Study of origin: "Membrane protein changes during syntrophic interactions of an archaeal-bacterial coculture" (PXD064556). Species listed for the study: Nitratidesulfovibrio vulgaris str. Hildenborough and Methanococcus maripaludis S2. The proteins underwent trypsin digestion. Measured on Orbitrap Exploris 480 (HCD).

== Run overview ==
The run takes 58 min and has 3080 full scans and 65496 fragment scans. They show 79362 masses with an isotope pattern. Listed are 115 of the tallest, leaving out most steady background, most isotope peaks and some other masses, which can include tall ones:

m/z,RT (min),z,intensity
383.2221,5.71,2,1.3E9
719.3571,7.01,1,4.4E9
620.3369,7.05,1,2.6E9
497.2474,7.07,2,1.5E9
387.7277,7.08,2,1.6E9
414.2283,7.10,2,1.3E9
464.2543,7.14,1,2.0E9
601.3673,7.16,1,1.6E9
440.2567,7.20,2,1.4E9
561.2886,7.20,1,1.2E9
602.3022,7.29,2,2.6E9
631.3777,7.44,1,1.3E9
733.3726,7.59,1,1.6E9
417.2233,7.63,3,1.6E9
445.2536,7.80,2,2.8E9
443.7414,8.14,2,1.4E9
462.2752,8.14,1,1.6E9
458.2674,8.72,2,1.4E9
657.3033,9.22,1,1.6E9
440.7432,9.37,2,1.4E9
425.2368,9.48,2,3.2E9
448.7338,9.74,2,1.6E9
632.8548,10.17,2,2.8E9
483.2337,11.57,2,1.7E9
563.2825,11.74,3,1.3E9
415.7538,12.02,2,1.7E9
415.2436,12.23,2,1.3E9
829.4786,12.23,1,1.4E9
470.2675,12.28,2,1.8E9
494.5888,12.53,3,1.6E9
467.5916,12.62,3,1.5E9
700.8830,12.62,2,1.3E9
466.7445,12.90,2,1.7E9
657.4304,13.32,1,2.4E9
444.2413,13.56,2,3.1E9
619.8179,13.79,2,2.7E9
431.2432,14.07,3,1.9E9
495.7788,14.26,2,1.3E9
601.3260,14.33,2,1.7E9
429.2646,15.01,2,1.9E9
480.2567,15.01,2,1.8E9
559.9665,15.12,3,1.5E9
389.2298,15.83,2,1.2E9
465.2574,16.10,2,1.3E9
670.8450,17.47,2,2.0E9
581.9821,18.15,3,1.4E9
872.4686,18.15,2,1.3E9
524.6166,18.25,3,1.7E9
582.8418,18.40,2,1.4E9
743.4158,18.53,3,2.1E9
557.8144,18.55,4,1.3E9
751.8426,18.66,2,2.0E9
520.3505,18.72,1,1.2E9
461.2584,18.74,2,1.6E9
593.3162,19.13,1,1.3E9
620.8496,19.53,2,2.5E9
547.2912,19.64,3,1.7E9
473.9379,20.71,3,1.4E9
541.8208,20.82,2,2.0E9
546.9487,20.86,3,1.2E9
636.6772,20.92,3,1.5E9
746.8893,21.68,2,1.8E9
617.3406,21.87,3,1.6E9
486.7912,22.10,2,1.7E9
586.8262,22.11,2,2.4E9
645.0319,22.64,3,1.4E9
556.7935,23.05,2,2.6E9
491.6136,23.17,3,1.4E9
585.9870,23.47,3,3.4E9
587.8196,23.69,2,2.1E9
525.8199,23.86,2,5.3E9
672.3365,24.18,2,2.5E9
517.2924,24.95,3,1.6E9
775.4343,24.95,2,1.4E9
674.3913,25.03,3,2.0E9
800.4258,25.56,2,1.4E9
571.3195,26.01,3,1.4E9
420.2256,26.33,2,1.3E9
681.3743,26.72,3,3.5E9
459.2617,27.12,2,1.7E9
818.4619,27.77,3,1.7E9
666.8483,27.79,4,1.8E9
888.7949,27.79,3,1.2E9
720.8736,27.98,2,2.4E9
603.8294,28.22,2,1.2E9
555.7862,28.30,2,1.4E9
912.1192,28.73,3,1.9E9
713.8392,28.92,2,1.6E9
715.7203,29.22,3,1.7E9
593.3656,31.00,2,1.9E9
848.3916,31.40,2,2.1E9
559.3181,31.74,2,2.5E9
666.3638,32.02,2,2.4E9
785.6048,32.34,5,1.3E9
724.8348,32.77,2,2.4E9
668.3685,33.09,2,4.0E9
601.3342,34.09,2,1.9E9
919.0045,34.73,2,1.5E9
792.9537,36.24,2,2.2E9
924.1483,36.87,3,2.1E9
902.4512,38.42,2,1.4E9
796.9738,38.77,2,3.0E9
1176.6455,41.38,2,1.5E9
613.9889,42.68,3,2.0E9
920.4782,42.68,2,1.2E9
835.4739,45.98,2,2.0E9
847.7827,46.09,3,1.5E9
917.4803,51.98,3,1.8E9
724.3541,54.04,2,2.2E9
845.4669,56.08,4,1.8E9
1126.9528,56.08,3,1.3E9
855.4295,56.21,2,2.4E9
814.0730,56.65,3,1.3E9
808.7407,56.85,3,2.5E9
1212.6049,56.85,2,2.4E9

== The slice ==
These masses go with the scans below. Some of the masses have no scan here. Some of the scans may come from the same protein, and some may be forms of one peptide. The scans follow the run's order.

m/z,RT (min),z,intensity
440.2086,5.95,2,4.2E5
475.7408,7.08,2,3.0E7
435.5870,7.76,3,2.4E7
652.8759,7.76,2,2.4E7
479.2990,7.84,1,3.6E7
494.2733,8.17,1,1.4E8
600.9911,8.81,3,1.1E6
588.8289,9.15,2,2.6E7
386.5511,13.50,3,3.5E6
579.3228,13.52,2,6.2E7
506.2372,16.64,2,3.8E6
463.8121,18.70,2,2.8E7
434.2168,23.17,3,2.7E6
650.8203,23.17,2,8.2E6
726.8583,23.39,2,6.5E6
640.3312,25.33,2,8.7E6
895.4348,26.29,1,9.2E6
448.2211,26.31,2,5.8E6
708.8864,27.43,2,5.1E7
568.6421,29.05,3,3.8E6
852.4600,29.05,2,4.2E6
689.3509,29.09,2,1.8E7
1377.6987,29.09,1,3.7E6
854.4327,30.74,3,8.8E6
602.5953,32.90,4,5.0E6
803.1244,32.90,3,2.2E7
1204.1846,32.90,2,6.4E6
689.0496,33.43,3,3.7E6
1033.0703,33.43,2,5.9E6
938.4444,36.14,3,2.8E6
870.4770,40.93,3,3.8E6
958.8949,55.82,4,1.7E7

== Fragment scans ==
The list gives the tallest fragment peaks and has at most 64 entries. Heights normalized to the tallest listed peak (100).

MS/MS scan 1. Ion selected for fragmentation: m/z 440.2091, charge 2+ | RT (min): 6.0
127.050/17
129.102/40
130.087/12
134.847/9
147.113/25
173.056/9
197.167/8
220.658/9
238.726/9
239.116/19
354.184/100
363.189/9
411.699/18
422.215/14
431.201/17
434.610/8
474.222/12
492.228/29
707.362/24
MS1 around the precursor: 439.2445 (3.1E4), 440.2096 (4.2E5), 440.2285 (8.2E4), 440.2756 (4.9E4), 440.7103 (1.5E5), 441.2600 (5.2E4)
Top hit: GDSKESEK, probability 90%
Annotated peaks: {"y(1)-H2O": 129.102, "y(1)-NH3": 130.087, "y(1)": 147.113, "b(2)": 173.056, "y(6) 2+": 354.184, "y(3)": 363.189, "y(7) 2+": 411.699, "precursor-H2O 2+": 431.201, "y(4)-H2O": 474.222, "y(4)": 492.228, "y(6)": 707.362}

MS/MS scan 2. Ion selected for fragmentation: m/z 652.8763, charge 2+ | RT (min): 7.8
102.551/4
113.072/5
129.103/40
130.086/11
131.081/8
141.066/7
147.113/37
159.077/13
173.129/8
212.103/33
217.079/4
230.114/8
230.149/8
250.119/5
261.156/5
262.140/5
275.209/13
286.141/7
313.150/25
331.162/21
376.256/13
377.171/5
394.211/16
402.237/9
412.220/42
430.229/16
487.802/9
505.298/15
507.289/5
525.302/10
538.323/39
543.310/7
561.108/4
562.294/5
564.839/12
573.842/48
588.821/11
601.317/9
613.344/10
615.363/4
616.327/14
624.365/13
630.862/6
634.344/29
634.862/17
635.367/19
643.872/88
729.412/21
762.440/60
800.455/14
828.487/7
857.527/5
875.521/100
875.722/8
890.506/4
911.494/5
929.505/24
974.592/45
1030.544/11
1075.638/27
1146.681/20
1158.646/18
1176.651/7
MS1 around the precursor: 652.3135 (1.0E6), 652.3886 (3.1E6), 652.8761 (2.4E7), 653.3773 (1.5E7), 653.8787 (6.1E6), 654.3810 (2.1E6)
Top hit: GTATVIKEETKK, probability 99%
Annotated peaks: {"y(1)-H2O": 129.103, "y(1)-NH3": 130.086, "a(2)": 131.081, "b(2)-H2O": 141.066, "y(1)": 147.113, "b(2)": 159.077, "b(3)-H2O": 212.103, "b(3)": 230.114, "internal TK": 230.149, "y(2)": 275.209, "b(4)-H2O": 313.150, "b(4)": 331.162, "y(3)": 376.256, "a(5)": 402.237, "b(5)-H2O": 412.220, "b(5)": 430.229, "y(8) 2+": 487.802, "y(4)": 505.298, "b(6)-H2O": 525.302, "y(9) 2+": 538.323, "b(6)": 543.310, "y(10)-H2O 2+": 564.839, "y(10) 2+": 573.842, "y(11)-H2O 2+": 615.363, "y(5)-H2O": 616.327, "y(11) 2+": 624.365, "y(5)": 634.344, "precursor-H2O 2+": 643.872, "y(6)": 762.440, "b(8)": 800.455, "y(7)": 875.521, "b(9)-H2O": 911.494, "b(9)": 929.505, "y(8)": 974.592, "b(10)": 1030.544, "y(9)": 1075.638, "y(10)": 1146.681, "b(11)": 1158.646}

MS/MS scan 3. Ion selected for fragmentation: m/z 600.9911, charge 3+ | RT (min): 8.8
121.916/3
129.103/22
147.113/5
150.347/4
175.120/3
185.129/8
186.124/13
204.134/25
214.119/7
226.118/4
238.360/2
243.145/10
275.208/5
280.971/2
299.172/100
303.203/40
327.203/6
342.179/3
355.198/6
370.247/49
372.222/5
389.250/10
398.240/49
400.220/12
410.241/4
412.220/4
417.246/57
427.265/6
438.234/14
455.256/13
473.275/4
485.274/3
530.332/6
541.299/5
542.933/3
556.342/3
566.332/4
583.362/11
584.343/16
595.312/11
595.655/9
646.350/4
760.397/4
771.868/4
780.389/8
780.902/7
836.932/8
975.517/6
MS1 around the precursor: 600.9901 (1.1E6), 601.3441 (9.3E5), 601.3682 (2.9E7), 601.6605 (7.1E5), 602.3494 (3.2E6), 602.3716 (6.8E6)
Top hit: KINENNISKNDDKLR, probability 85%
Annotated peaks: {"y(1)": 175.120, "b(4)": 485.274, "precursor-NH3 3+": 595.312, "y(5)": 646.350, "y(6)": 760.397, "y(13)-NH3 2+": 771.868, "y(13) 2+": 780.389, "y(14) 2+": 836.932, "y(8)": 975.517}

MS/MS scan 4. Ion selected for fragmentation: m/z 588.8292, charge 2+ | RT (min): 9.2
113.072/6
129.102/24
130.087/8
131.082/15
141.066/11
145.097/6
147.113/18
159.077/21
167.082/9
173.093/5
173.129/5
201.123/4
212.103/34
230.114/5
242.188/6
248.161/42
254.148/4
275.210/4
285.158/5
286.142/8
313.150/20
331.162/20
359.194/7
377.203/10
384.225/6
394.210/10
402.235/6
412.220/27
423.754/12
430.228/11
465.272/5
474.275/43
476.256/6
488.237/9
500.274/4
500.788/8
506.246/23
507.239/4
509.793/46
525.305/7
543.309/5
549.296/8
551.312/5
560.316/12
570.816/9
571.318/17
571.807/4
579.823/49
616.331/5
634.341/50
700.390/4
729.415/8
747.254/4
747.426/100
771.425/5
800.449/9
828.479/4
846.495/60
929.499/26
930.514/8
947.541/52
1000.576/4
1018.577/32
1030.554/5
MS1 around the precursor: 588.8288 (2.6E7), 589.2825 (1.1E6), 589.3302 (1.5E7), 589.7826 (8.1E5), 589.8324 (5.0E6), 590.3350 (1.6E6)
Against scan 2, the neutral mass is about 128.09 Da lighter. Shared peaks include that scan's b(2), b(3), b(4), b(5), b(6), b(8), b(9) and y(1). Shifted by that mass: that scan's y(3) to 248.161 (y(2) here), y(4) to 377.203 (y(3) here), y(5) to 506.246 (y(4) here), y(6) to 634.341 (y(5) here), y(7) to 747.426 (y(6) here).
Top hit: GTATVIKEETK, probability 99%
Annotated peaks: {"y(1)-H2O": 129.102, "y(1)-NH3": 130.087, "a(2)": 131.082, "b(2)-H2O": 141.066, "internal TA-CO": 145.097, "y(1)": 147.113, "b(2)": 159.077, "internal TA": 173.093, "internal TV-CO": 173.129, "internal TV": 201.123, "b(3)-H2O": 212.103, "b(3)": 230.114, "internal IK": 242.188, "y(2)": 248.161, "b(4)-H2O": 313.150, "b(4)": 331.162, "y(3)-H2O": 359.194, "y(3)": 377.203, "a(5)": 402.235, "b(5)-H2O": 412.220, "y(7) 2+": 423.754, "b(5)": 430.228, "y(8)-H2O 2+": 465.272, "y(8) 2+": 474.275, "y(4)-H2O": 488.237, "internal IKEE": 500.274, "y(9)-H2O 2+": 500.788, "y(4)": 506.246, "y(9) 2+": 509.793, "b(6)-H2O": 525.305, "b(6)": 543.309, "y(10)-H2O 2+": 551.312, "y(10) 2+": 560.316, "precursor-H2O 2+": 579.823, "y(5)-H2O": 616.331, "y(5)": 634.341, "y(6)-H2O": 729.415, "y(6)": 747.426, "b(8)": 800.449, "y(7)-H2O": 828.479, "y(7)": 846.495, "b(9)": 929.499, "y(8)-NH3": 930.514, "y(8)": 947.541, "y(9)-H2O": 1000.576, "y(9)": 1018.577}

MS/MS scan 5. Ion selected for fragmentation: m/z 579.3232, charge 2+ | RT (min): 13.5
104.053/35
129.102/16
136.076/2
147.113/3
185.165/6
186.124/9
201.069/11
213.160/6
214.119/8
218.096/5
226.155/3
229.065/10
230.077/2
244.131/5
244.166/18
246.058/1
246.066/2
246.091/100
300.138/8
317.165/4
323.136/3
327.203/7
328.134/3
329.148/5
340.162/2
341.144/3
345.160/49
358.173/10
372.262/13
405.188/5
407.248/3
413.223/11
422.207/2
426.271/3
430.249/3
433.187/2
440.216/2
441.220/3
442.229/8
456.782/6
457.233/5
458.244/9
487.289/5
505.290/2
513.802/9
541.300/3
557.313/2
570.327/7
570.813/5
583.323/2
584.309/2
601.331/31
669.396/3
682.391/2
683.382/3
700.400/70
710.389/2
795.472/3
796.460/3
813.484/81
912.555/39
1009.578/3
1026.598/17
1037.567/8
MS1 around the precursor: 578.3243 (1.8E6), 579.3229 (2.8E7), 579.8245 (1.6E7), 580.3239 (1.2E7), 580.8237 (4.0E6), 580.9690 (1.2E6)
Top hit: MNVLVNDKPK, probability 99%
Annotated peaks: {"imm. M": 104.053, "y(1)-H2O": 129.102, "y(1)": 147.113, "internal VL-CO": 185.165, "internal NV-CO": 186.124, "internal VL": 213.160, "internal NV": 214.119, "a(2)": 218.096, "y(2)-H2O": 226.155, "b(2)-NH3": 229.065, "internal ND": 230.077, "internal DK": 244.131, "y(2)": 244.166, "b(2)": 246.091, "a(3)": 317.165, "internal NVL": 327.203, "b(3)-NH3": 328.134, "internal VND": 329.148, "b(3)": 345.160, "internal NDK": 358.173, "y(3)": 372.262, "y(7) 2+": 407.248, "internal NVLV": 426.271, "a(4)": 430.249, "b(4)-NH3": 441.220, "internal LVND": 442.229, "y(8) 2+": 456.782, "b(4)": 458.244, "y(4)": 487.289, "y(9)-NH3 2+": 505.290, "y(9) 2+": 513.802, "b(5)": 557.313, "precursor-NH3 2+": 570.813, "y(5)-H2O": 583.323, "y(5)-NH3": 584.309, "y(5)": 601.331, "y(6)-H2O": 682.391, "y(6)": 700.400, "y(7)-H2O": 795.472, "y(7)-NH3": 796.460, "y(7)": 813.484, "y(8)": 912.555, "y(9)-NH3": 1009.578, "y(9)": 1026.598}

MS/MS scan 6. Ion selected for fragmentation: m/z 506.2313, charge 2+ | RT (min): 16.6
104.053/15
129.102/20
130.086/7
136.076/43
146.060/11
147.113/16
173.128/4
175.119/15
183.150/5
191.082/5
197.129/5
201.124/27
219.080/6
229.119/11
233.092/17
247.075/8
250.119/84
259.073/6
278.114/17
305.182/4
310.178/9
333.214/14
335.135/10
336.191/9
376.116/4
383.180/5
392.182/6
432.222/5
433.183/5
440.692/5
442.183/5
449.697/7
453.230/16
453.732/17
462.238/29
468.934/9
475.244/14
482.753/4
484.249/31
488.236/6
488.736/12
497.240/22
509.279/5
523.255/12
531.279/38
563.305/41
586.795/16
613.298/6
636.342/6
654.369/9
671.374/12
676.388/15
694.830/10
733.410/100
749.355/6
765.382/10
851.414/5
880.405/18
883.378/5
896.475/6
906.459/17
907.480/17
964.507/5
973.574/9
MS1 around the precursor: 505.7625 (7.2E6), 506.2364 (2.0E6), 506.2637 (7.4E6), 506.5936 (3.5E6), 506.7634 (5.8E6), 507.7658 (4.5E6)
Top hit: MDEISMASK, probability 90%
Annotated peaks: {"imm. M": 104.053, "y(1)-H2O": 129.102, "y(1)-NH3": 130.086, "y(1)": 147.113, "a(2)": 219.080, "b(2)": 247.075, "y(3)": 305.182, "b(3)": 376.116, "y(5)": 523.255, "y(6)": 636.342, "y(7)": 765.382, "y(8)": 880.405}

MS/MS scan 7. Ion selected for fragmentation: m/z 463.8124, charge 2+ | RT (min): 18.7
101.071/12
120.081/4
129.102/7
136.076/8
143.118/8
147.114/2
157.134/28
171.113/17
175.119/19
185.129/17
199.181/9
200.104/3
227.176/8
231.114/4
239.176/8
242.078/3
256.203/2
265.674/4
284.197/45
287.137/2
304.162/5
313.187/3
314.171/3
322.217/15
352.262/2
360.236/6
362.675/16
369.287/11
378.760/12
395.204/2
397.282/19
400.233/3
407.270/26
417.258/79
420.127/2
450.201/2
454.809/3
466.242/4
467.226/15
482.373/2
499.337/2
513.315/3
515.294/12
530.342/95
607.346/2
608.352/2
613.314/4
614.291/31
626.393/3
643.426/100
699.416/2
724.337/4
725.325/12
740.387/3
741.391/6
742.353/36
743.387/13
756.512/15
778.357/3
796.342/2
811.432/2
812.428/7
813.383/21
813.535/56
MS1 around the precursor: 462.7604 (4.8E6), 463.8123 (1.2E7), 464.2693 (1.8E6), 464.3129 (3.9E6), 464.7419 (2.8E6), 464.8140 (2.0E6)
Top hit: IGILIGGKR, probability 99%
Annotated peaks: {"a(2)": 143.118, "b(2)": 171.113, "y(1)": 175.119, "internal IL-CO": 199.181, "internal IL": 227.176, "a(3)": 256.203, "y(5) 2+": 265.674, "b(3)": 284.197, "y(6) 2+": 322.217, "y(3)": 360.236, "a(4)": 369.287, "y(7) 2+": 378.760, "b(4)": 397.282, "y(4)-NH3": 400.233, "y(8) 2+": 407.270, "y(4)": 417.258, "precursor-H2O 2+": 454.809, "y(5)-NH3": 513.315, "y(5)": 530.342, "y(6)": 643.426, "y(7)": 756.512, "y(8)": 813.535}
Probably mixed in: LAQFYER, charge 2, m/z 463.74; its peaks: b(2) 185.129, y(2) 304.162, b(3) 313.187, y(3) 467.226, y(4) 614.291, y(5) 742.353

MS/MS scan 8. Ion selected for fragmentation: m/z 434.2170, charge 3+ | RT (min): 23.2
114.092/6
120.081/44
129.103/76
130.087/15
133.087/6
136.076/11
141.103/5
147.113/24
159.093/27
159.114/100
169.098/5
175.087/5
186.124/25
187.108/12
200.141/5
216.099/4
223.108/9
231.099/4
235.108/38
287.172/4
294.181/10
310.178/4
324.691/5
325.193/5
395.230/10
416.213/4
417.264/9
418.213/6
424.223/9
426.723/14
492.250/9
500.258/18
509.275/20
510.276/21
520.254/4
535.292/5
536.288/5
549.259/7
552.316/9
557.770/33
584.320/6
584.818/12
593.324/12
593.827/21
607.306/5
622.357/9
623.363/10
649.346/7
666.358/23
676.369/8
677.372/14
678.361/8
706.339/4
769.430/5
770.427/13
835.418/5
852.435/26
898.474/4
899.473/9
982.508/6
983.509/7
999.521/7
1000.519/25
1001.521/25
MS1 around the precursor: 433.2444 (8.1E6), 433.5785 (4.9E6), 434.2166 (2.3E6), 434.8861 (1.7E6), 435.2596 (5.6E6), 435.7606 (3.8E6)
Top hit: SVDFWNKNYK, probability 99%
Annotated peaks: {"imm. F": 120.081, "y(1)-H2O": 129.103, "y(1)-NH3": 130.087, "imm. Y": 136.076, "y(1)": 147.113, "imm. W": 159.093, "a(2)": 159.114, "b(2)-H2O": 169.098, "b(2)": 187.108, "y(2)": 310.178, "y(6)-NH3 2+": 418.213, "y(3)": 424.223, "y(6) 2+": 426.723, "y(7) 2+": 500.258, "internal NKNY": 520.254, "y(4)-NH3": 535.292, "y(8)-NH3 2+": 549.259, "y(4)": 552.316, "y(8) 2+": 557.770, "y(9) 2+": 607.306, "y(5)": 666.358, "y(6)-NH3": 835.418, "y(6)": 852.435}
Probably mixed in: IGKTEFINTFK, charge 3, m/z 433.24; its peaks: y(2) 294.181, y(3) 395.230, y(4) 509.275, y(5) 622.357, b(6) 676.369, y(6) 769.430, y(7) 898.474, y(8) 999.521

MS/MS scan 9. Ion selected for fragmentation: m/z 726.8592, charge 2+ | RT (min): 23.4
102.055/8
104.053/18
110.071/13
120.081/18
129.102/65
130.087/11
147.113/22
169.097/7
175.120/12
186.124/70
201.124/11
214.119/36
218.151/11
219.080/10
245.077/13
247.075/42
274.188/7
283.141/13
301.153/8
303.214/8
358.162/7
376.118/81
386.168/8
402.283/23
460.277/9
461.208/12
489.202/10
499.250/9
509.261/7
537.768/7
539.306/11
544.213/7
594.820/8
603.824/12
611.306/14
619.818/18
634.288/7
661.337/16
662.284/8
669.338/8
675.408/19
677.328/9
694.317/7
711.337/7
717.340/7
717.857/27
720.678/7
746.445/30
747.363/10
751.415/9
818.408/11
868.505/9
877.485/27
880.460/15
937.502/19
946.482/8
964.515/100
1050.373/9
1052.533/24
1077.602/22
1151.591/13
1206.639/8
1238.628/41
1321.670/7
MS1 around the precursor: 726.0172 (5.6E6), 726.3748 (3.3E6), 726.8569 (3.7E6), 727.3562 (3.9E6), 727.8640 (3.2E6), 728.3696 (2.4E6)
Against scan 6, the neutral mass is about 441.26 Da heavier. The peaks in common include scan 6's b(2), b(3) and y(1). Moved by the same mass: that scan's y(3) to 746.445 (y(7) here), y(5) to 964.515 (y(9) here), y(6) to 1077.602 (y(10) here), y(7) to 1206.639 (y(11) here), y(8) to 1321.670 (y(12) here).
Top hit: MDEISMASKELAK, probability 99%
Annotated peaks: {"imm. E": 102.055, "imm. M": 104.053, "y(1)-H2O": 129.102, "y(1)-NH3": 130.087, "y(1)": 147.113, "y(2)-NH3": 201.124, "y(2)": 218.151, "a(2)": 219.080, "internal DE": 245.077, "b(2)": 247.075, "internal DEI": 358.162, "b(3)": 376.118, "y(4)": 460.277, "a(4)": 461.208, "b(4)": 489.202, "y(10) 2+": 539.306, "y(11)-H2O 2+": 594.820, "y(11) 2+": 603.824, "y(12) 2+": 661.337, "y(6)": 675.408, "precursor-H2O 2+": 717.857, "y(7)": 746.445, "y(8)": 877.485, "y(9)": 964.515, "y(10)": 1077.602, "y(11)": 1206.639, "y(12)": 1321.670}

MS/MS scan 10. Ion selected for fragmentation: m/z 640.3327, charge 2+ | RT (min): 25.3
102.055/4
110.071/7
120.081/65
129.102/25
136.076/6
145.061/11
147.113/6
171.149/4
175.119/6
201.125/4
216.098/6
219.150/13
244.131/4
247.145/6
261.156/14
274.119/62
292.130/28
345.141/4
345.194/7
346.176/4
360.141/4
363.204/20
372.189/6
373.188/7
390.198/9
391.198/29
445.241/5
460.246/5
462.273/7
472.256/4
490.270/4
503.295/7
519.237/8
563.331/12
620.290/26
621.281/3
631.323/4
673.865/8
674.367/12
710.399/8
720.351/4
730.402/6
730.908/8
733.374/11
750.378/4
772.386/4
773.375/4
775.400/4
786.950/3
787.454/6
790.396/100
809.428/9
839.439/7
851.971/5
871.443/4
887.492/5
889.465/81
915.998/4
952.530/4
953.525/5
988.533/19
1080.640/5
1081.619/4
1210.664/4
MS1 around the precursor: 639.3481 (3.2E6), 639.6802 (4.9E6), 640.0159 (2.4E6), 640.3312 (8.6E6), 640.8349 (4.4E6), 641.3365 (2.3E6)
Top hit: GSFVVGITEENK, probability 99%
Annotated peaks: {"imm. E": 102.055, "imm. F": 120.081, "y(1)-H2O": 129.102, "b(2)": 145.061, "y(1)": 147.113, "internal FV-CO": 219.150, "y(2)-NH3": 244.131, "internal FV": 247.145, "y(2)": 261.156, "b(3)-H2O": 274.119, "b(3)": 292.130, "internal TEE": 360.141, "a(4)": 363.204, "y(3)-H2O": 372.189, "b(4)-H2O": 373.188, "y(3)": 390.198, "b(4)": 391.198, "a(5)": 462.273, "b(5)-H2O": 472.256, "b(5)": 490.270, "y(4)": 519.237, "y(5)": 620.290, "precursor-H2O 2+": 631.323, "y(6)": 733.374, "y(7)-H2O": 772.386, "y(7)-NH3": 773.375, "y(7)": 790.396, "y(8)": 889.465, "y(9)": 988.533}

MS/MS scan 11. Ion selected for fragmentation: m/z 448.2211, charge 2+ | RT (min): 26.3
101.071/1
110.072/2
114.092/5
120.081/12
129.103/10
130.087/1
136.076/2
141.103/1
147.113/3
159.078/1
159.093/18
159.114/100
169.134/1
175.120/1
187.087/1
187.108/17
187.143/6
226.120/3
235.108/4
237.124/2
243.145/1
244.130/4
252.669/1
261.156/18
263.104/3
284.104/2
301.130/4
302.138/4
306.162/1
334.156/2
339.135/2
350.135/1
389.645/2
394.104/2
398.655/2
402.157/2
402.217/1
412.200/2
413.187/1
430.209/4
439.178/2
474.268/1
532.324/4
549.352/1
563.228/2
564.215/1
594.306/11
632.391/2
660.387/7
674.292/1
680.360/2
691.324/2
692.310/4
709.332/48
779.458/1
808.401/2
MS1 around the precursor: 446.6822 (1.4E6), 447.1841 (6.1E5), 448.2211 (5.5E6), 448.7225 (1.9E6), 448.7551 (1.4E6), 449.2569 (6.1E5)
Relative to scan 8, the neutral mass is about 405.20 Da lighter. Shared peaks include scan 8's b(2) and y(1). Shifted by that mass: scan 8's y(5) to 261.156 (y(2) here).
Top hit: SVDFWNK, probability 99%
Annotated peaks: {"imm. F": 120.081, "y(1)-H2O": 129.103, "y(1)-NH3": 130.087, "y(1)": 147.113, "imm. W": 159.093, "a(2)": 159.114, "b(2)": 187.108, "internal DF-CO": 235.108, "y(2)-H2O": 243.145, "y(2)-NH3": 244.130, "y(2)": 261.156, "internal DF": 263.104, "internal WN": 301.130, "b(3)": 302.138, "internal FW-CO": 306.162, "internal FW": 334.156, "y(3)-NH3": 430.209, "internal DFWN": 563.228, "y(4)": 594.306, "y(5)-H2O": 691.324, "y(5)-NH3": 692.310, "y(5)": 709.332, "y(6)": 808.401}

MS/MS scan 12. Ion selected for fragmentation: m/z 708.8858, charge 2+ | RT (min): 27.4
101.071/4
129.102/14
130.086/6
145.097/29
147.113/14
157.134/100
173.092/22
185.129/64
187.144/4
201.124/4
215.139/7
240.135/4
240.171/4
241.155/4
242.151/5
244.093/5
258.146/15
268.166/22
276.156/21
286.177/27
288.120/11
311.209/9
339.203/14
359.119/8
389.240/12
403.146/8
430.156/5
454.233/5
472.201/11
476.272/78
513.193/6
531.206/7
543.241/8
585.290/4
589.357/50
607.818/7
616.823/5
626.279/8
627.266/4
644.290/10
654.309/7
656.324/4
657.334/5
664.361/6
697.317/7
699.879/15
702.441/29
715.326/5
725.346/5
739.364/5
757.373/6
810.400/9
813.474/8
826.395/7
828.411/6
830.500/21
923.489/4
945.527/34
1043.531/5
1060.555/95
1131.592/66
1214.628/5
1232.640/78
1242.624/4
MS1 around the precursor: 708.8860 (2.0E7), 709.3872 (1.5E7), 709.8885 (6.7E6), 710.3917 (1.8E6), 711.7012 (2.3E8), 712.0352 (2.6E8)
Top hit: ALTADDQIISIEK, probability 99%
Annotated peaks: {"imm. Q": 101.071, "y(1)-H2O": 129.102, "y(1)-NH3": 130.086, "internal TA-CO": 145.097, "y(1)": 147.113, "a(2)": 157.134, "internal TA": 173.092, "b(2)": 185.129, "internal LT-CO": 187.144, "internal IS": 201.124, "internal LT": 215.139, "internal QI": 242.151, "internal DQ": 244.093, "y(2)-H2O": 258.146, "b(3)-H2O": 268.166, "y(2)": 276.156, "b(3)": 286.177, "internal TAD": 288.120, "b(4)-H2O": 339.203, "internal DDQ": 359.119, "y(3)": 389.240, "internal TADD": 403.146, "internal ADDQ": 430.156, "b(5)-H2O": 454.233, "internal DDQI": 472.201, "y(4)": 476.272, "y(5)": 589.357, "y(11)-H2O 2+": 607.818, "y(11) 2+": 616.823, "y(12)-H2O 2+": 664.361, "b(7)-H2O": 697.317, "precursor-H2O 2+": 699.879, "y(6)": 702.441, "b(7)": 715.326, "b(8)-H2O": 810.400, "y(7)-NH3": 813.474, "b(8)": 828.411, "y(7)": 830.500, "b(9)-H2O": 923.489, "y(8)": 945.527, "y(9)-NH3": 1043.531, "y(9)": 1060.555, "y(10)": 1131.592, "y(11)-H2O": 1214.628, "y(11)": 1232.640}

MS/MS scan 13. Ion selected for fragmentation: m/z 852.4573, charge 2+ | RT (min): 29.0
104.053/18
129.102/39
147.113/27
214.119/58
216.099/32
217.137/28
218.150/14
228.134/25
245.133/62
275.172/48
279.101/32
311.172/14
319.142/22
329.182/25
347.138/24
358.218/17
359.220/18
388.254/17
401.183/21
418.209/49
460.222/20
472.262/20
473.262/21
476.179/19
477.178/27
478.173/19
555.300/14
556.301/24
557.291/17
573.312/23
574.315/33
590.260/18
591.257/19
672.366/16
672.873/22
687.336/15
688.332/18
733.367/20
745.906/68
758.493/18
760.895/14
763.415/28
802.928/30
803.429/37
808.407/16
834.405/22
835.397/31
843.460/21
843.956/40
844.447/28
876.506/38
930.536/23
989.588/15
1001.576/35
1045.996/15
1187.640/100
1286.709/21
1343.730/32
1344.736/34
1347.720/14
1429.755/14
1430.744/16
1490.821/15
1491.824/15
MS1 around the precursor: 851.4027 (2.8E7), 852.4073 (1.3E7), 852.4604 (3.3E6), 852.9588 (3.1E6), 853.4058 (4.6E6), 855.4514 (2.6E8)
Against scan 12, the neutral mass is about 287.14 Da heavier. Moved by the same mass: that scan's y(4) to 763.415 (y(6) here), y(5) to 876.506 (y(7) here), y(6) to 989.588 (y(8) here), y(9) to 1347.720 (y(11) here).
Top hit: ALTADDQIISIEKMR, probability 90%
Annotated peaks: {"imm. M": 104.053, "y(6)": 763.415, "y(14)-NH3 2+": 808.407, "precursor-H2O 2+": 843.460, "precursor-NH3 2+": 843.956, "y(7)": 876.506, "y(8)": 989.588, "y(11)": 1347.720}

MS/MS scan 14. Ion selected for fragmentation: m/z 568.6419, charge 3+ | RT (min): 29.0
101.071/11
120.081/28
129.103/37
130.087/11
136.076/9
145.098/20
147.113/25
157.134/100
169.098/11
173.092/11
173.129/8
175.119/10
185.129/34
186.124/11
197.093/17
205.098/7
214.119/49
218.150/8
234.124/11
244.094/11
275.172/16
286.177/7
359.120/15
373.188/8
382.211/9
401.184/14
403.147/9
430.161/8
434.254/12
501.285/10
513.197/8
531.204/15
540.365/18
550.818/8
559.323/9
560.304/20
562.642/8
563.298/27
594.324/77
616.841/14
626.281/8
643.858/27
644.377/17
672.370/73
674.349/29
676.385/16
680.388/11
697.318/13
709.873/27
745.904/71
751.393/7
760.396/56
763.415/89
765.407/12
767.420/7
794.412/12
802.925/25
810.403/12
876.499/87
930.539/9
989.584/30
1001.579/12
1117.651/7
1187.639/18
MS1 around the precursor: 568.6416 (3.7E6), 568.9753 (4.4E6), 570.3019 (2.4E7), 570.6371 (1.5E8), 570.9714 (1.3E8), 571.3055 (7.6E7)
The same neutral mass as scan 13, at another charge and at about the same time. Shared peaks include that scan's y(6), y(7) and y(8).
Top hit: ALTADDQIISIEKMR, probability 99%
Annotated peaks: {"imm. Q": 101.071, "internal TA-CO": 145.098, "a(2)": 157.134, "internal TA": 173.092, "y(1)": 175.119, "b(2)": 185.129, "internal DQ": 244.094, "b(3)": 286.177, "internal DDQ": 359.120, "y(6) 2+": 382.211, "internal TADD": 403.147, "internal ADDQ": 430.161, "y(3)": 434.254, "y(9)-NH3 2+": 550.818, "y(9) 2+": 559.323, "precursor-H2O 3+": 562.642, "y(4)": 563.298, "y(10) 2+": 616.841, "y(11) 2+": 674.349, "y(5)": 676.385, "b(7)-H2O": 697.318, "y(12) 2+": 709.873, "y(13)-H2O 2+": 751.393, "y(13) 2+": 760.396, "y(6)": 763.415, "b(14) 2+": 765.407, "b(8)-H2O": 810.403, "y(7)": 876.499, "y(8)": 989.584, "y(9)": 1117.651}

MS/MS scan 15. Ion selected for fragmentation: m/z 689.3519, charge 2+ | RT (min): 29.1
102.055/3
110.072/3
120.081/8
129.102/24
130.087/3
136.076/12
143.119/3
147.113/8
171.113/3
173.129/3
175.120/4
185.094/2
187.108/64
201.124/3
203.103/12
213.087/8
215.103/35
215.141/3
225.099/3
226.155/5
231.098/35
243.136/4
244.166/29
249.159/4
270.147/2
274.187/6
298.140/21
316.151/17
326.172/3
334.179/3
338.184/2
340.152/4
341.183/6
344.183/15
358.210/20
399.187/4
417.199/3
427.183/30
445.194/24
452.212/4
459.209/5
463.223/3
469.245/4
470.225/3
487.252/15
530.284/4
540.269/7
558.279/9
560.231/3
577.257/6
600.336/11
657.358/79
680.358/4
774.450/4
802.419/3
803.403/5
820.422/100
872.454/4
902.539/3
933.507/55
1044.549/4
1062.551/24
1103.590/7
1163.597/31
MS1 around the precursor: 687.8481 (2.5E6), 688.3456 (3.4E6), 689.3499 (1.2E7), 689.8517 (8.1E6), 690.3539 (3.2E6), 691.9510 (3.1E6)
Top hit: DVTELYGLENPK, probability 99%
Annotated peaks: {"imm. E": 102.055, "y(1)-H2O": 129.102, "y(1)-NH3": 130.087, "imm. Y": 136.076, "internal GL-CO": 143.119, "y(1)": 147.113, "internal GL": 171.113, "internal VT-CO": 173.129, "a(2)": 187.108, "internal VT": 201.124, "internal TE-CO": 203.103, "internal TE-H2O": 213.087, "b(2)": 215.103, "internal EL-CO": 215.141, "y(2)-H2O": 226.155, "internal TE": 231.098, "internal EL": 243.136, "y(2)": 244.166, "b(3)-H2O": 298.140, "b(3)": 316.151, "internal TEL-H2O": 326.172, "internal LYG": 334.179, "y(3)-NH3": 341.183, "internal TEL": 344.183, "y(3)": 358.210, "a(4)": 417.199, "b(4)-H2O": 427.183, "b(4)": 445.194, "internal ELYG": 463.223, "y(4)-H2O": 469.245, "y(4)-NH3": 470.225, "y(4)": 487.252, "a(5)": 530.284, "b(5)-H2O": 540.269, "b(5)": 558.279, "y(5)": 600.336, "y(6)": 657.358, "y(7)-H2O": 802.419, "y(7)-NH3": 803.403, "y(7)": 820.422, "y(8)": 933.507, "y(9)": 1062.551, "y(10)": 1163.597}

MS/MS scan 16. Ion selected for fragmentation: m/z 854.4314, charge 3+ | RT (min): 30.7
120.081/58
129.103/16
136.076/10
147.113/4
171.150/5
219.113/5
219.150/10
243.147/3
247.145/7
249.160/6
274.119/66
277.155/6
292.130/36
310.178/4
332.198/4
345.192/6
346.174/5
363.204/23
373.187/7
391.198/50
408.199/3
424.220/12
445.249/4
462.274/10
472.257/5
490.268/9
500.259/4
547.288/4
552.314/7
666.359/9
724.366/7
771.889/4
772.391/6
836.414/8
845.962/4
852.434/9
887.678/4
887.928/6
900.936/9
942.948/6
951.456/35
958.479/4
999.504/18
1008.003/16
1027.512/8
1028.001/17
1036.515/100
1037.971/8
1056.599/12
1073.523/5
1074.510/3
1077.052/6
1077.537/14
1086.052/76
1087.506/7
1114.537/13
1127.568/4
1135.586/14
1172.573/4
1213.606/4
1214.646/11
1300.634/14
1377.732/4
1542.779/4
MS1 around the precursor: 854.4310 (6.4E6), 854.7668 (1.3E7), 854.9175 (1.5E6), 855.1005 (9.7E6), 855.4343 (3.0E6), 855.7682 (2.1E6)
Against scan 8, this peptide measures about 1260.64 Da heavier. The peaks in common include that scan's y(1), y(2), y(3), y(4), y(5), y(6) and y(7) 2+.
Top hit: GSFVVGITEENKSVDFWNKNYK, probability 99%
Annotated peaks: {"imm. F": 120.081, "y(1)-H2O": 129.103, "imm. Y": 136.076, "y(1)": 147.113, "internal FV-CO": 219.150, "internal NK": 243.147, "internal FV": 247.145, "b(3)-H2O": 274.119, "b(3)": 292.130, "y(2)": 310.178, "a(4)": 363.204, "b(4)-H2O": 373.187, "b(4)": 391.198, "y(3)": 424.220, "a(5)": 462.274, "b(5)-H2O": 472.257, "b(5)": 490.268, "y(7) 2+": 500.259, "b(6)": 547.288, "y(4)": 552.314, "y(5)": 666.359, "b(14) 2+": 724.366, "y(12) 2+": 771.889, "y(12) 2+ isotope": 772.391, "y(13) 2+": 836.414, "y(6)": 852.434, "y(14) 2+": 900.936, "y(15)-NH3 2+": 942.948, "y(15) 2+": 951.456, "y(7)": 999.504, "y(16) 2+": 1008.003, "y(17)-H2O 2+": 1027.512, "y(17)-NH3 2+": 1028.001, "y(17) 2+": 1036.515, "y(18)-H2O 2+": 1077.052, "y(18)-NH3 2+": 1077.537, "y(18) 2+": 1086.052, "y(8)": 1114.537, "y(19) 2+": 1135.586, "y(9)": 1213.606, "y(10)": 1300.634, "y(12)": 1542.779}

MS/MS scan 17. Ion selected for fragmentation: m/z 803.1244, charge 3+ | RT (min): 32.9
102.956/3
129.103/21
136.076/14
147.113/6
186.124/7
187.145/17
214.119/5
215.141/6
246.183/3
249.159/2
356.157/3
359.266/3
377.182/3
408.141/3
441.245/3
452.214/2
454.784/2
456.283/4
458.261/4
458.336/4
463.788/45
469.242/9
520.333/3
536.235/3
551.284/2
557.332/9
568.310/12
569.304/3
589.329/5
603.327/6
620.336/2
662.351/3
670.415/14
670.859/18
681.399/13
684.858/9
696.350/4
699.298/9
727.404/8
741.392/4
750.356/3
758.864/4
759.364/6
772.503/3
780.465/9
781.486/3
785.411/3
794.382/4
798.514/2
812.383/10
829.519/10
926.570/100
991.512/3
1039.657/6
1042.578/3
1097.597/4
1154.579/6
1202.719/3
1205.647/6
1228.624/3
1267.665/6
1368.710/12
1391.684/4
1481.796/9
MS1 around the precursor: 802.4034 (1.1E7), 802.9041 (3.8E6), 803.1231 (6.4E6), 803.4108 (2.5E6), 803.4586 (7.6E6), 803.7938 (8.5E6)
Top hit: TLKDVIKDEYYIPGSNIVIVK, probability 99%
Annotated peaks: {"y(1)-H2O": 129.103, "imm. Y": 136.076, "y(1)": 147.113, "a(2)": 187.145, "b(2)": 215.141, "y(2)": 246.183, "internal PGSN": 356.157, "y(3)": 359.266, "internal DEY": 408.141, "y(9)-H2O 2+": 454.784, "internal LKDV": 456.283, "b(4)": 458.261, "y(4)": 458.336, "y(9) 2+": 463.788, "internal PGSNI": 469.242, "y(10) 2+": 520.333, "internal KDEY": 536.235, "b(5)": 557.332, "internal PGSNIV": 568.310, "b(10) 2+": 603.327, "b(6)": 670.415, "b(11) 2+": 684.858, "y(7)": 772.503, "b(7)-NH3": 781.486, "b(7)": 798.514, "y(8)": 829.519, "y(9)": 926.570, "y(10)": 1039.657, "b(9)": 1042.578, "y(11)": 1202.719, "b(10)": 1205.647, "b(11)": 1368.710, "b(12)": 1481.796}

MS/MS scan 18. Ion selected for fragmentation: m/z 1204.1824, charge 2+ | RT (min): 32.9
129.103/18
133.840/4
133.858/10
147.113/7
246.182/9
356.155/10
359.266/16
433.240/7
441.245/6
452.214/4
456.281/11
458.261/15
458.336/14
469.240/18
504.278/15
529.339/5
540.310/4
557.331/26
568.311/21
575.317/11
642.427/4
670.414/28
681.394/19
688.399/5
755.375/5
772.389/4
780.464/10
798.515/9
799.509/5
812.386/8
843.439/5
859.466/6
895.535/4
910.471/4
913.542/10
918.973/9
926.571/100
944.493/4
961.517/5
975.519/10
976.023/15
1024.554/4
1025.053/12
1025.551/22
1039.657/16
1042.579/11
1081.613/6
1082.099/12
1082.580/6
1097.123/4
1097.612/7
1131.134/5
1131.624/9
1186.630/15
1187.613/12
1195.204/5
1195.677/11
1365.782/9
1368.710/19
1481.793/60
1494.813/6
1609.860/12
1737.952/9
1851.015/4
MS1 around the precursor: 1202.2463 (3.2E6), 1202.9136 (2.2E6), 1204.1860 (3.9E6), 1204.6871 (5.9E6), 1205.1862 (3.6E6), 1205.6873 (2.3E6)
Same neutral mass as scan 17, at another charge and at about the same time. Shared peaks include that scan's b(11), b(12), y(1), y(2), y(3), y(4), y(9) and y(10).
Top hit: TLKDVIKDEYYIPGSNIVIVK, probability 99%
Annotated peaks: {"y(1)-H2O": 129.103, "y(1)": 147.113, "y(2)": 246.182, "internal PGSN": 356.155, "y(3)": 359.266, "internal LKDV": 456.281, "b(4)": 458.261, "y(4)": 458.336, "internal PGSNI": 469.240, "a(5)": 529.339, "b(5)-NH3": 540.310, "b(5)": 557.331, "internal PGSNIV": 568.311, "b(6)": 670.414, "b(7)": 798.515, "b(8)-H2O": 895.535, "b(16)-NH3 2+": 910.471, "b(8)": 913.542, "b(16) 2+": 918.973, "y(9)": 926.571, "b(17) 2+": 975.519, "b(17) 2+ isotope": 976.023, "b(18) 2+": 1025.053, "b(9)-NH3": 1025.551, "y(10)": 1039.657, "b(9)": 1042.579, "y(19) 2+": 1097.123, "b(20) 2+": 1131.134, "precursor-NH3 2+": 1195.677, "y(12)": 1365.782, "b(11)": 1368.710, "b(12)": 1481.793, "y(13)": 1494.813, "y(14)": 1609.860, "y(15)": 1737.952, "y(16)": 1851.015}

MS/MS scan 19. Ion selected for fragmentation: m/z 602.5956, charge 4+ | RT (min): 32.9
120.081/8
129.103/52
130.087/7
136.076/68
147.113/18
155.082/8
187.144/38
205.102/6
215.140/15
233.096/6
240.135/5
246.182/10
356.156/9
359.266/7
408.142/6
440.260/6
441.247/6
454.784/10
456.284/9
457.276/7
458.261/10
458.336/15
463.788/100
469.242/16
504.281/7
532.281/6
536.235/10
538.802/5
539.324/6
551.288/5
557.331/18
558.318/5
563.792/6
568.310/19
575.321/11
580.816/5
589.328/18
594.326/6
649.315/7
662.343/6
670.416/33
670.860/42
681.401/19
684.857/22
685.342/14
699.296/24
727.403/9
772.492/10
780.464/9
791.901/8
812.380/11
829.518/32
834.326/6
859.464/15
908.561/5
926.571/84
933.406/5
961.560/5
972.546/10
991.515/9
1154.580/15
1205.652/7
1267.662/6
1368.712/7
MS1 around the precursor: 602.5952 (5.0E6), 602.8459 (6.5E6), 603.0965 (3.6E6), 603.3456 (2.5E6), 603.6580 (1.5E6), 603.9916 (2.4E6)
The same neutral mass as scan 17, at another charge and at about the same time. The peaks in common include that scan's y(1), y(2), y(3), y(4), y(7), y(8), y(9) and y(9) 2+.
Top hit: TLKDVIKDEYYIPGSNIVIVK, probability 99%
Annotated peaks: {"y(1)-H2O": 129.103, "y(1)-NH3": 130.087, "imm. Y": 136.076, "y(1)": 147.113, "internal PG": 155.082, "a(2)": 187.144, "b(2)": 215.140, "y(2)": 246.182, "internal PGSN": 356.156, "y(3)": 359.266, "internal DEY": 408.142, "y(9)-H2O 2+": 454.784, "internal LKDV": 456.284, "b(8) 2+": 457.276, "b(4)": 458.261, "y(4)": 458.336, "y(9) 2+": 463.788, "internal PGSNI": 469.242, "internal KDEY": 536.235, "b(5)-H2O": 539.324, "b(5)": 557.331, "internal PGSNIV": 568.310, "b(10)-H2O 2+": 594.326, "b(6)": 670.416, "b(11) 2+": 684.857, "y(7)": 772.492, "y(8)": 829.518, "y(9)-H2O": 908.561, "y(9)": 926.571, "b(10)": 1205.652, "b(11)": 1368.712}

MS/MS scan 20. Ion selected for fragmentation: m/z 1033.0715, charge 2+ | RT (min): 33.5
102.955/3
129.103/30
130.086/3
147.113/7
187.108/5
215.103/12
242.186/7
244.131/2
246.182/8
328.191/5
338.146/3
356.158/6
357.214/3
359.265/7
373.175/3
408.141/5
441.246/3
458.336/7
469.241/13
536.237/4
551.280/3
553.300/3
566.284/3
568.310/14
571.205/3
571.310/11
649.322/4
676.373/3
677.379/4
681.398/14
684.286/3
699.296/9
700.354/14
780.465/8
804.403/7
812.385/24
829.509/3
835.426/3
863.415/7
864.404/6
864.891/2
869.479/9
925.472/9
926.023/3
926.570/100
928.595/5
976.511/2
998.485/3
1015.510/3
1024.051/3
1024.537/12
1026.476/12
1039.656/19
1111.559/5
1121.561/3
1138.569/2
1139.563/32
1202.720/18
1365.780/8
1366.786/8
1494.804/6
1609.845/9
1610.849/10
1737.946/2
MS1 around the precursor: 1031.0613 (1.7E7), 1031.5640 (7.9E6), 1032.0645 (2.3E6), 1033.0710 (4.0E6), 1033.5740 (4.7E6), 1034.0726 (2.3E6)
Against scan 18, the neutral mass is about 342.22 Da lighter. Recurring here: scan 18's y(2), y(3), y(4), y(9), y(10), y(12), y(14) and y(15). Moved by the same mass: that scan's b(5) to 215.103 (b(2) here), b(6) to 328.191 (b(3) here), b(8) to 571.310 (b(5) here), b(9) to 700.354 (b(6) here), b(11) to 1026.476 (b(8) here).
Top hit: DVIKDEYYIPGSNIVIVK, probability 99%
Annotated peaks: {"y(1)-H2O": 129.103, "y(1)-NH3": 130.086, "y(1)": 147.113, "a(2)": 187.108, "b(2)": 215.103, "internal IK": 242.186, "internal KD": 244.131, "y(2)": 246.182, "b(3)": 328.191, "internal PGSN": 356.158, "internal IKD": 357.214, "y(3)": 359.265, "internal KDE": 373.175, "internal DEY": 408.141, "y(4)": 458.336, "internal PGSNI": 469.241, "internal KDEY": 536.237, "b(5)-H2O": 553.300, "internal PGSNIV": 568.310, "internal DEYY": 571.205, "b(5)": 571.310, "b(6)": 700.354, "b(14) 2+": 804.403, "y(8)": 829.509, "a(7)": 835.426, "b(7)": 863.415, "y(15) 2+": 869.479, "y(16) 2+": 926.023, "y(9)": 926.570, "a(8)": 998.485, "precursor-H2O 2+": 1024.051, "b(8)": 1026.476, "y(10)": 1039.656, "b(9)-H2O": 1121.561, "b(9)": 1139.563, "y(11)": 1202.720, "y(12)": 1365.780, "y(12) isotope": 1366.786, "y(14)": 1609.845, "y(14) isotope": 1610.849, "y(15)": 1737.946}

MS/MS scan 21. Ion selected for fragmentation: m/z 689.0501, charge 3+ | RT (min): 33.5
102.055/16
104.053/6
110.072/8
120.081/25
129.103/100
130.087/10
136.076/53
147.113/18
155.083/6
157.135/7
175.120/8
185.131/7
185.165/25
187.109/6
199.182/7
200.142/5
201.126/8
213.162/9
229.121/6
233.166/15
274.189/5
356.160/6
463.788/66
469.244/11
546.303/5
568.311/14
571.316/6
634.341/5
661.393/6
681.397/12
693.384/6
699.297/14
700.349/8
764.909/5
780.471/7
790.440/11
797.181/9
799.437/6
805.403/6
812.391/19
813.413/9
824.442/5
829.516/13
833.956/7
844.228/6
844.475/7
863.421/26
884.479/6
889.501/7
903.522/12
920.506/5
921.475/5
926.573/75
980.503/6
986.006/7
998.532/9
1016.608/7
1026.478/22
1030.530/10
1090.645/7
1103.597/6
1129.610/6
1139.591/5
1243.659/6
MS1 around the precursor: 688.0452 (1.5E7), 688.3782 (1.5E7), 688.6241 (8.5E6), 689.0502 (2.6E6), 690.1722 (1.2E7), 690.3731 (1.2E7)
The same neutral mass as scan 20, in a different charge state and at about the same time. Recurring here: that scan's b(5), b(6), b(7), b(8), y(1), y(8) and y(9).
Top hit: DVIKDEYYIPGSNIVIVK, probability 90%
Annotated peaks: {"imm. E": 102.055, "y(1)-H2O": 129.103, "y(1)-NH3": 130.087, "imm. Y": 136.076, "y(1)": 147.113, "a(2)": 187.109, "internal PGSN": 356.160, "y(9) 2+": 463.788, "internal PGSNI": 469.244, "internal PGSNIV": 568.311, "b(5)": 571.316, "b(6)": 700.349, "y(8)": 829.516, "b(7)": 863.421, "y(9)": 926.573, "b(8)": 1026.478}

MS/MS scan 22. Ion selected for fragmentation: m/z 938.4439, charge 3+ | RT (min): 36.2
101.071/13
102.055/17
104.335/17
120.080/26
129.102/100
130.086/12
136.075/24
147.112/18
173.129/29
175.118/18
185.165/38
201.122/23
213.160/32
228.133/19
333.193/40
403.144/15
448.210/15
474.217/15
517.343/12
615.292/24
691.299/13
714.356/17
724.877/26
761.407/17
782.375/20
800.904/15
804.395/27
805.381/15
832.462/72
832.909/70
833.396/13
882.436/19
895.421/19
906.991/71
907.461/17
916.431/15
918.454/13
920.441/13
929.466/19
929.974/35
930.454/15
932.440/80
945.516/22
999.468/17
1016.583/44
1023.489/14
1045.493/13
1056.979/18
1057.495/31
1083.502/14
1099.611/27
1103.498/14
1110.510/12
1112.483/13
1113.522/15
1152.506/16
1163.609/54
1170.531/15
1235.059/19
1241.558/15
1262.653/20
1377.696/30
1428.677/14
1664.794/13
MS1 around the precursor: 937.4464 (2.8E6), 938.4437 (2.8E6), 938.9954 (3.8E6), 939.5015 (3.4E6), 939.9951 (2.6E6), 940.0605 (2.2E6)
Top hit: ESKENIDYEVTTDLDKEIQDDWK, probability 90%
Annotated peaks: {"imm. Q": 101.071, "a(1)": 102.055, "y(1)-H2O": 129.102, "y(1)-NH3": 130.086, "imm. Y": 136.075, "y(1)": 147.112, "y(2)": 333.193, "y(3)": 448.210, "b(4)": 474.217, "y(5)": 691.299, "y(6)": 804.395, "y(22) 3+": 895.421, "precursor-H2O 3+": 932.440, "y(16) 2+": 999.468, "y(17) 2+": 1056.979, "y(18) 2+": 1113.522, "y(19) 2+": 1170.531, "y(20) 2+": 1235.059}
Probably mixed in: IVTDADVM[Oxidation]AIAEDITKR, charge 2, m/z 938.99; its peaks: y(1) 175.118, b(2) 213.160, y(4) 517.343, b(6) 615.292, y(6) 761.407, y(10) 1163.609, y(12) 1377.696

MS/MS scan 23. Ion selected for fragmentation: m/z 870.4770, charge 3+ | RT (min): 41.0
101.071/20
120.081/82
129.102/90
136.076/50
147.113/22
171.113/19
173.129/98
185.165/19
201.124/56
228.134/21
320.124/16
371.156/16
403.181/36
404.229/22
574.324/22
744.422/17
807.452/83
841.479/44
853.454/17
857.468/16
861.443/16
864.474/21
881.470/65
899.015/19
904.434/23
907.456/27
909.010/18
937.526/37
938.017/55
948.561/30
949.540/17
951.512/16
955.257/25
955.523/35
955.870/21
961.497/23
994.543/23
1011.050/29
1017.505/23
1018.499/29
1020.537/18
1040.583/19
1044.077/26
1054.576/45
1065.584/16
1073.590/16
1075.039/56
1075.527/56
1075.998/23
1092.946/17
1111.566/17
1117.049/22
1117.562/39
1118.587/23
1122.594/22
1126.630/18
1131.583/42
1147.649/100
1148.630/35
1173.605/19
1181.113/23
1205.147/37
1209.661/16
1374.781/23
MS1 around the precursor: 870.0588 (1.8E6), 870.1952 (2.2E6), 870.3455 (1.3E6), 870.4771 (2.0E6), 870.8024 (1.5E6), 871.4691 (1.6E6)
Top hit: SISDVSFGSIEINLPVSSLKQNFK, probability 90%
Annotated peaks: {"imm. Q": 101.071, "imm. F": 120.081, "y(1)-H2O": 129.102, "y(1)": 147.113, "a(2)": 173.129, "b(2)": 201.124, "b(4)": 403.181, "y(10) 2+": 574.324, "y(13) 2+": 744.422, "precursor-H2O 3+": 864.474, "y(16) 2+": 909.010, "y(17) 2+": 937.526, "y(8)": 951.512, "y(18) 2+": 1011.050, "y(19) 2+": 1054.576, "y(10)": 1147.649, "y(22) 2+": 1205.147, "y(12)": 1374.781}

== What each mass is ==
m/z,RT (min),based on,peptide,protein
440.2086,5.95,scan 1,GDSKESEK,Uncharacterized protein (Q6M0Y4)
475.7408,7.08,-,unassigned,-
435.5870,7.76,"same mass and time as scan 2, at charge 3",GTATVIKEETKK,UPF0288 protein MMP0154 (Q6M0W4)
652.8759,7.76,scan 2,GTATVIKEETKK,UPF0288 protein MMP0154 (Q6M0W4)
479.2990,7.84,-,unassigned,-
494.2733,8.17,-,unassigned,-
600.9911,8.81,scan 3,KINENNISKNDDKLR,Uncharacterized protein (Q6M0Y4)
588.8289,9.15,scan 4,GTATVIKEETK,UPF0288 protein MMP0154 (Q6M0W4)
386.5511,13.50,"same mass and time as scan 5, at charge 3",MNVLVNDKPK,UPF0288 protein MMP0154 (Q6M0W4)
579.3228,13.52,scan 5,MNVLVNDKPK,UPF0288 protein MMP0154 (Q6M0W4)
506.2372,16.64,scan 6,MDEISMASK,Uncharacterized protein (Q6M0Y4)
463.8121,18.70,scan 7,IGILIGGKR,UPF0288 protein MMP0154 (Q6M0W4)
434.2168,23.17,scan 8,SVDFWNKNYK,UPF0288 protein MMP0154 (Q6M0W4)
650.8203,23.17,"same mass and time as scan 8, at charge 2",SVDFWNKNYK,UPF0288 protein MMP0154 (Q6M0W4)
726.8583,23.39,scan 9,MDEISMASKELAK,Uncharacterized protein (Q6M0Y4)
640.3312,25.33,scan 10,GSFVVGITEENK,UPF0288 protein MMP0154 (Q6M0W4)
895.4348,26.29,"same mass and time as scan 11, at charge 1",SVDFWNK,UPF0288 protein MMP0154 (Q6M0W4)
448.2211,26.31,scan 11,SVDFWNK,UPF0288 protein MMP0154 (Q6M0W4)
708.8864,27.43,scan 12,ALTADDQIISIEK,UPF0288 protein MMP0154 (Q6M0W4)
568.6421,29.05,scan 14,ALTADDQIISIEKMR,UPF0288 protein MMP0154 (Q6M0W4)
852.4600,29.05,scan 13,ALTADDQIISIEKMR,UPF0288 protein MMP0154 (Q6M0W4)
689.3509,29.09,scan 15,DVTELYGLENPK,UPF0288 protein MMP0154 (Q6M0W4)
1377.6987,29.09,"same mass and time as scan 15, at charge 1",DVTELYGLENPK,UPF0288 protein MMP0154 (Q6M0W4)
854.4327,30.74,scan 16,GSFVVGITEENKSVDFWNKNYK,UPF0288 protein MMP0154 (Q6M0W4)
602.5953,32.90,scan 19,TLKDVIKDEYYIPGSNIVIVK,UPF0288 protein MMP0154 (Q6M0W4)
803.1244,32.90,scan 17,TLKDVIKDEYYIPGSNIVIVK,UPF0288 protein MMP0154 (Q6M0W4)
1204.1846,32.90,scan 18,TLKDVIKDEYYIPGSNIVIVK,UPF0288 protein MMP0154 (Q6M0W4)
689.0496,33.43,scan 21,DVIKDEYYIPGSNIVIVK,UPF0288 protein MMP0154 (Q6M0W4)
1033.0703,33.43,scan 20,DVIKDEYYIPGSNIVIVK,UPF0288 protein MMP0154 (Q6M0W4)
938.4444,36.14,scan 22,ESKENIDYEVTTDLDKEIQDDWK,UPF0288 protein MMP0154 (Q6M0W4)
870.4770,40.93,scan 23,SISDVSFGSIEINLPVSSLKQNFK,UPF0288 protein MMP0154 (Q6M0W4)
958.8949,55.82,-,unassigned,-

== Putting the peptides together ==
- Scans 1, 3, 6 and 9: 4 peptides of Uncharacterized protein (MMP0134, Q6M0Y4). These scans cover residues 1-13, 50-57 and 61-75 of its 114 residues.
- Scans 2, 4, 5, 7, 8, 10, 11, 12, 13, 14, 15, 16, 17, 18, 19, 20, 21, 22 and 23: 15 peptides of UPF0288 protein MMP0154 (MMP0154, Q6M0W4). These scans cover residues 1-10, 14-46, 54-75, 86-109, 133-153 and 157-194 of its 501 residues.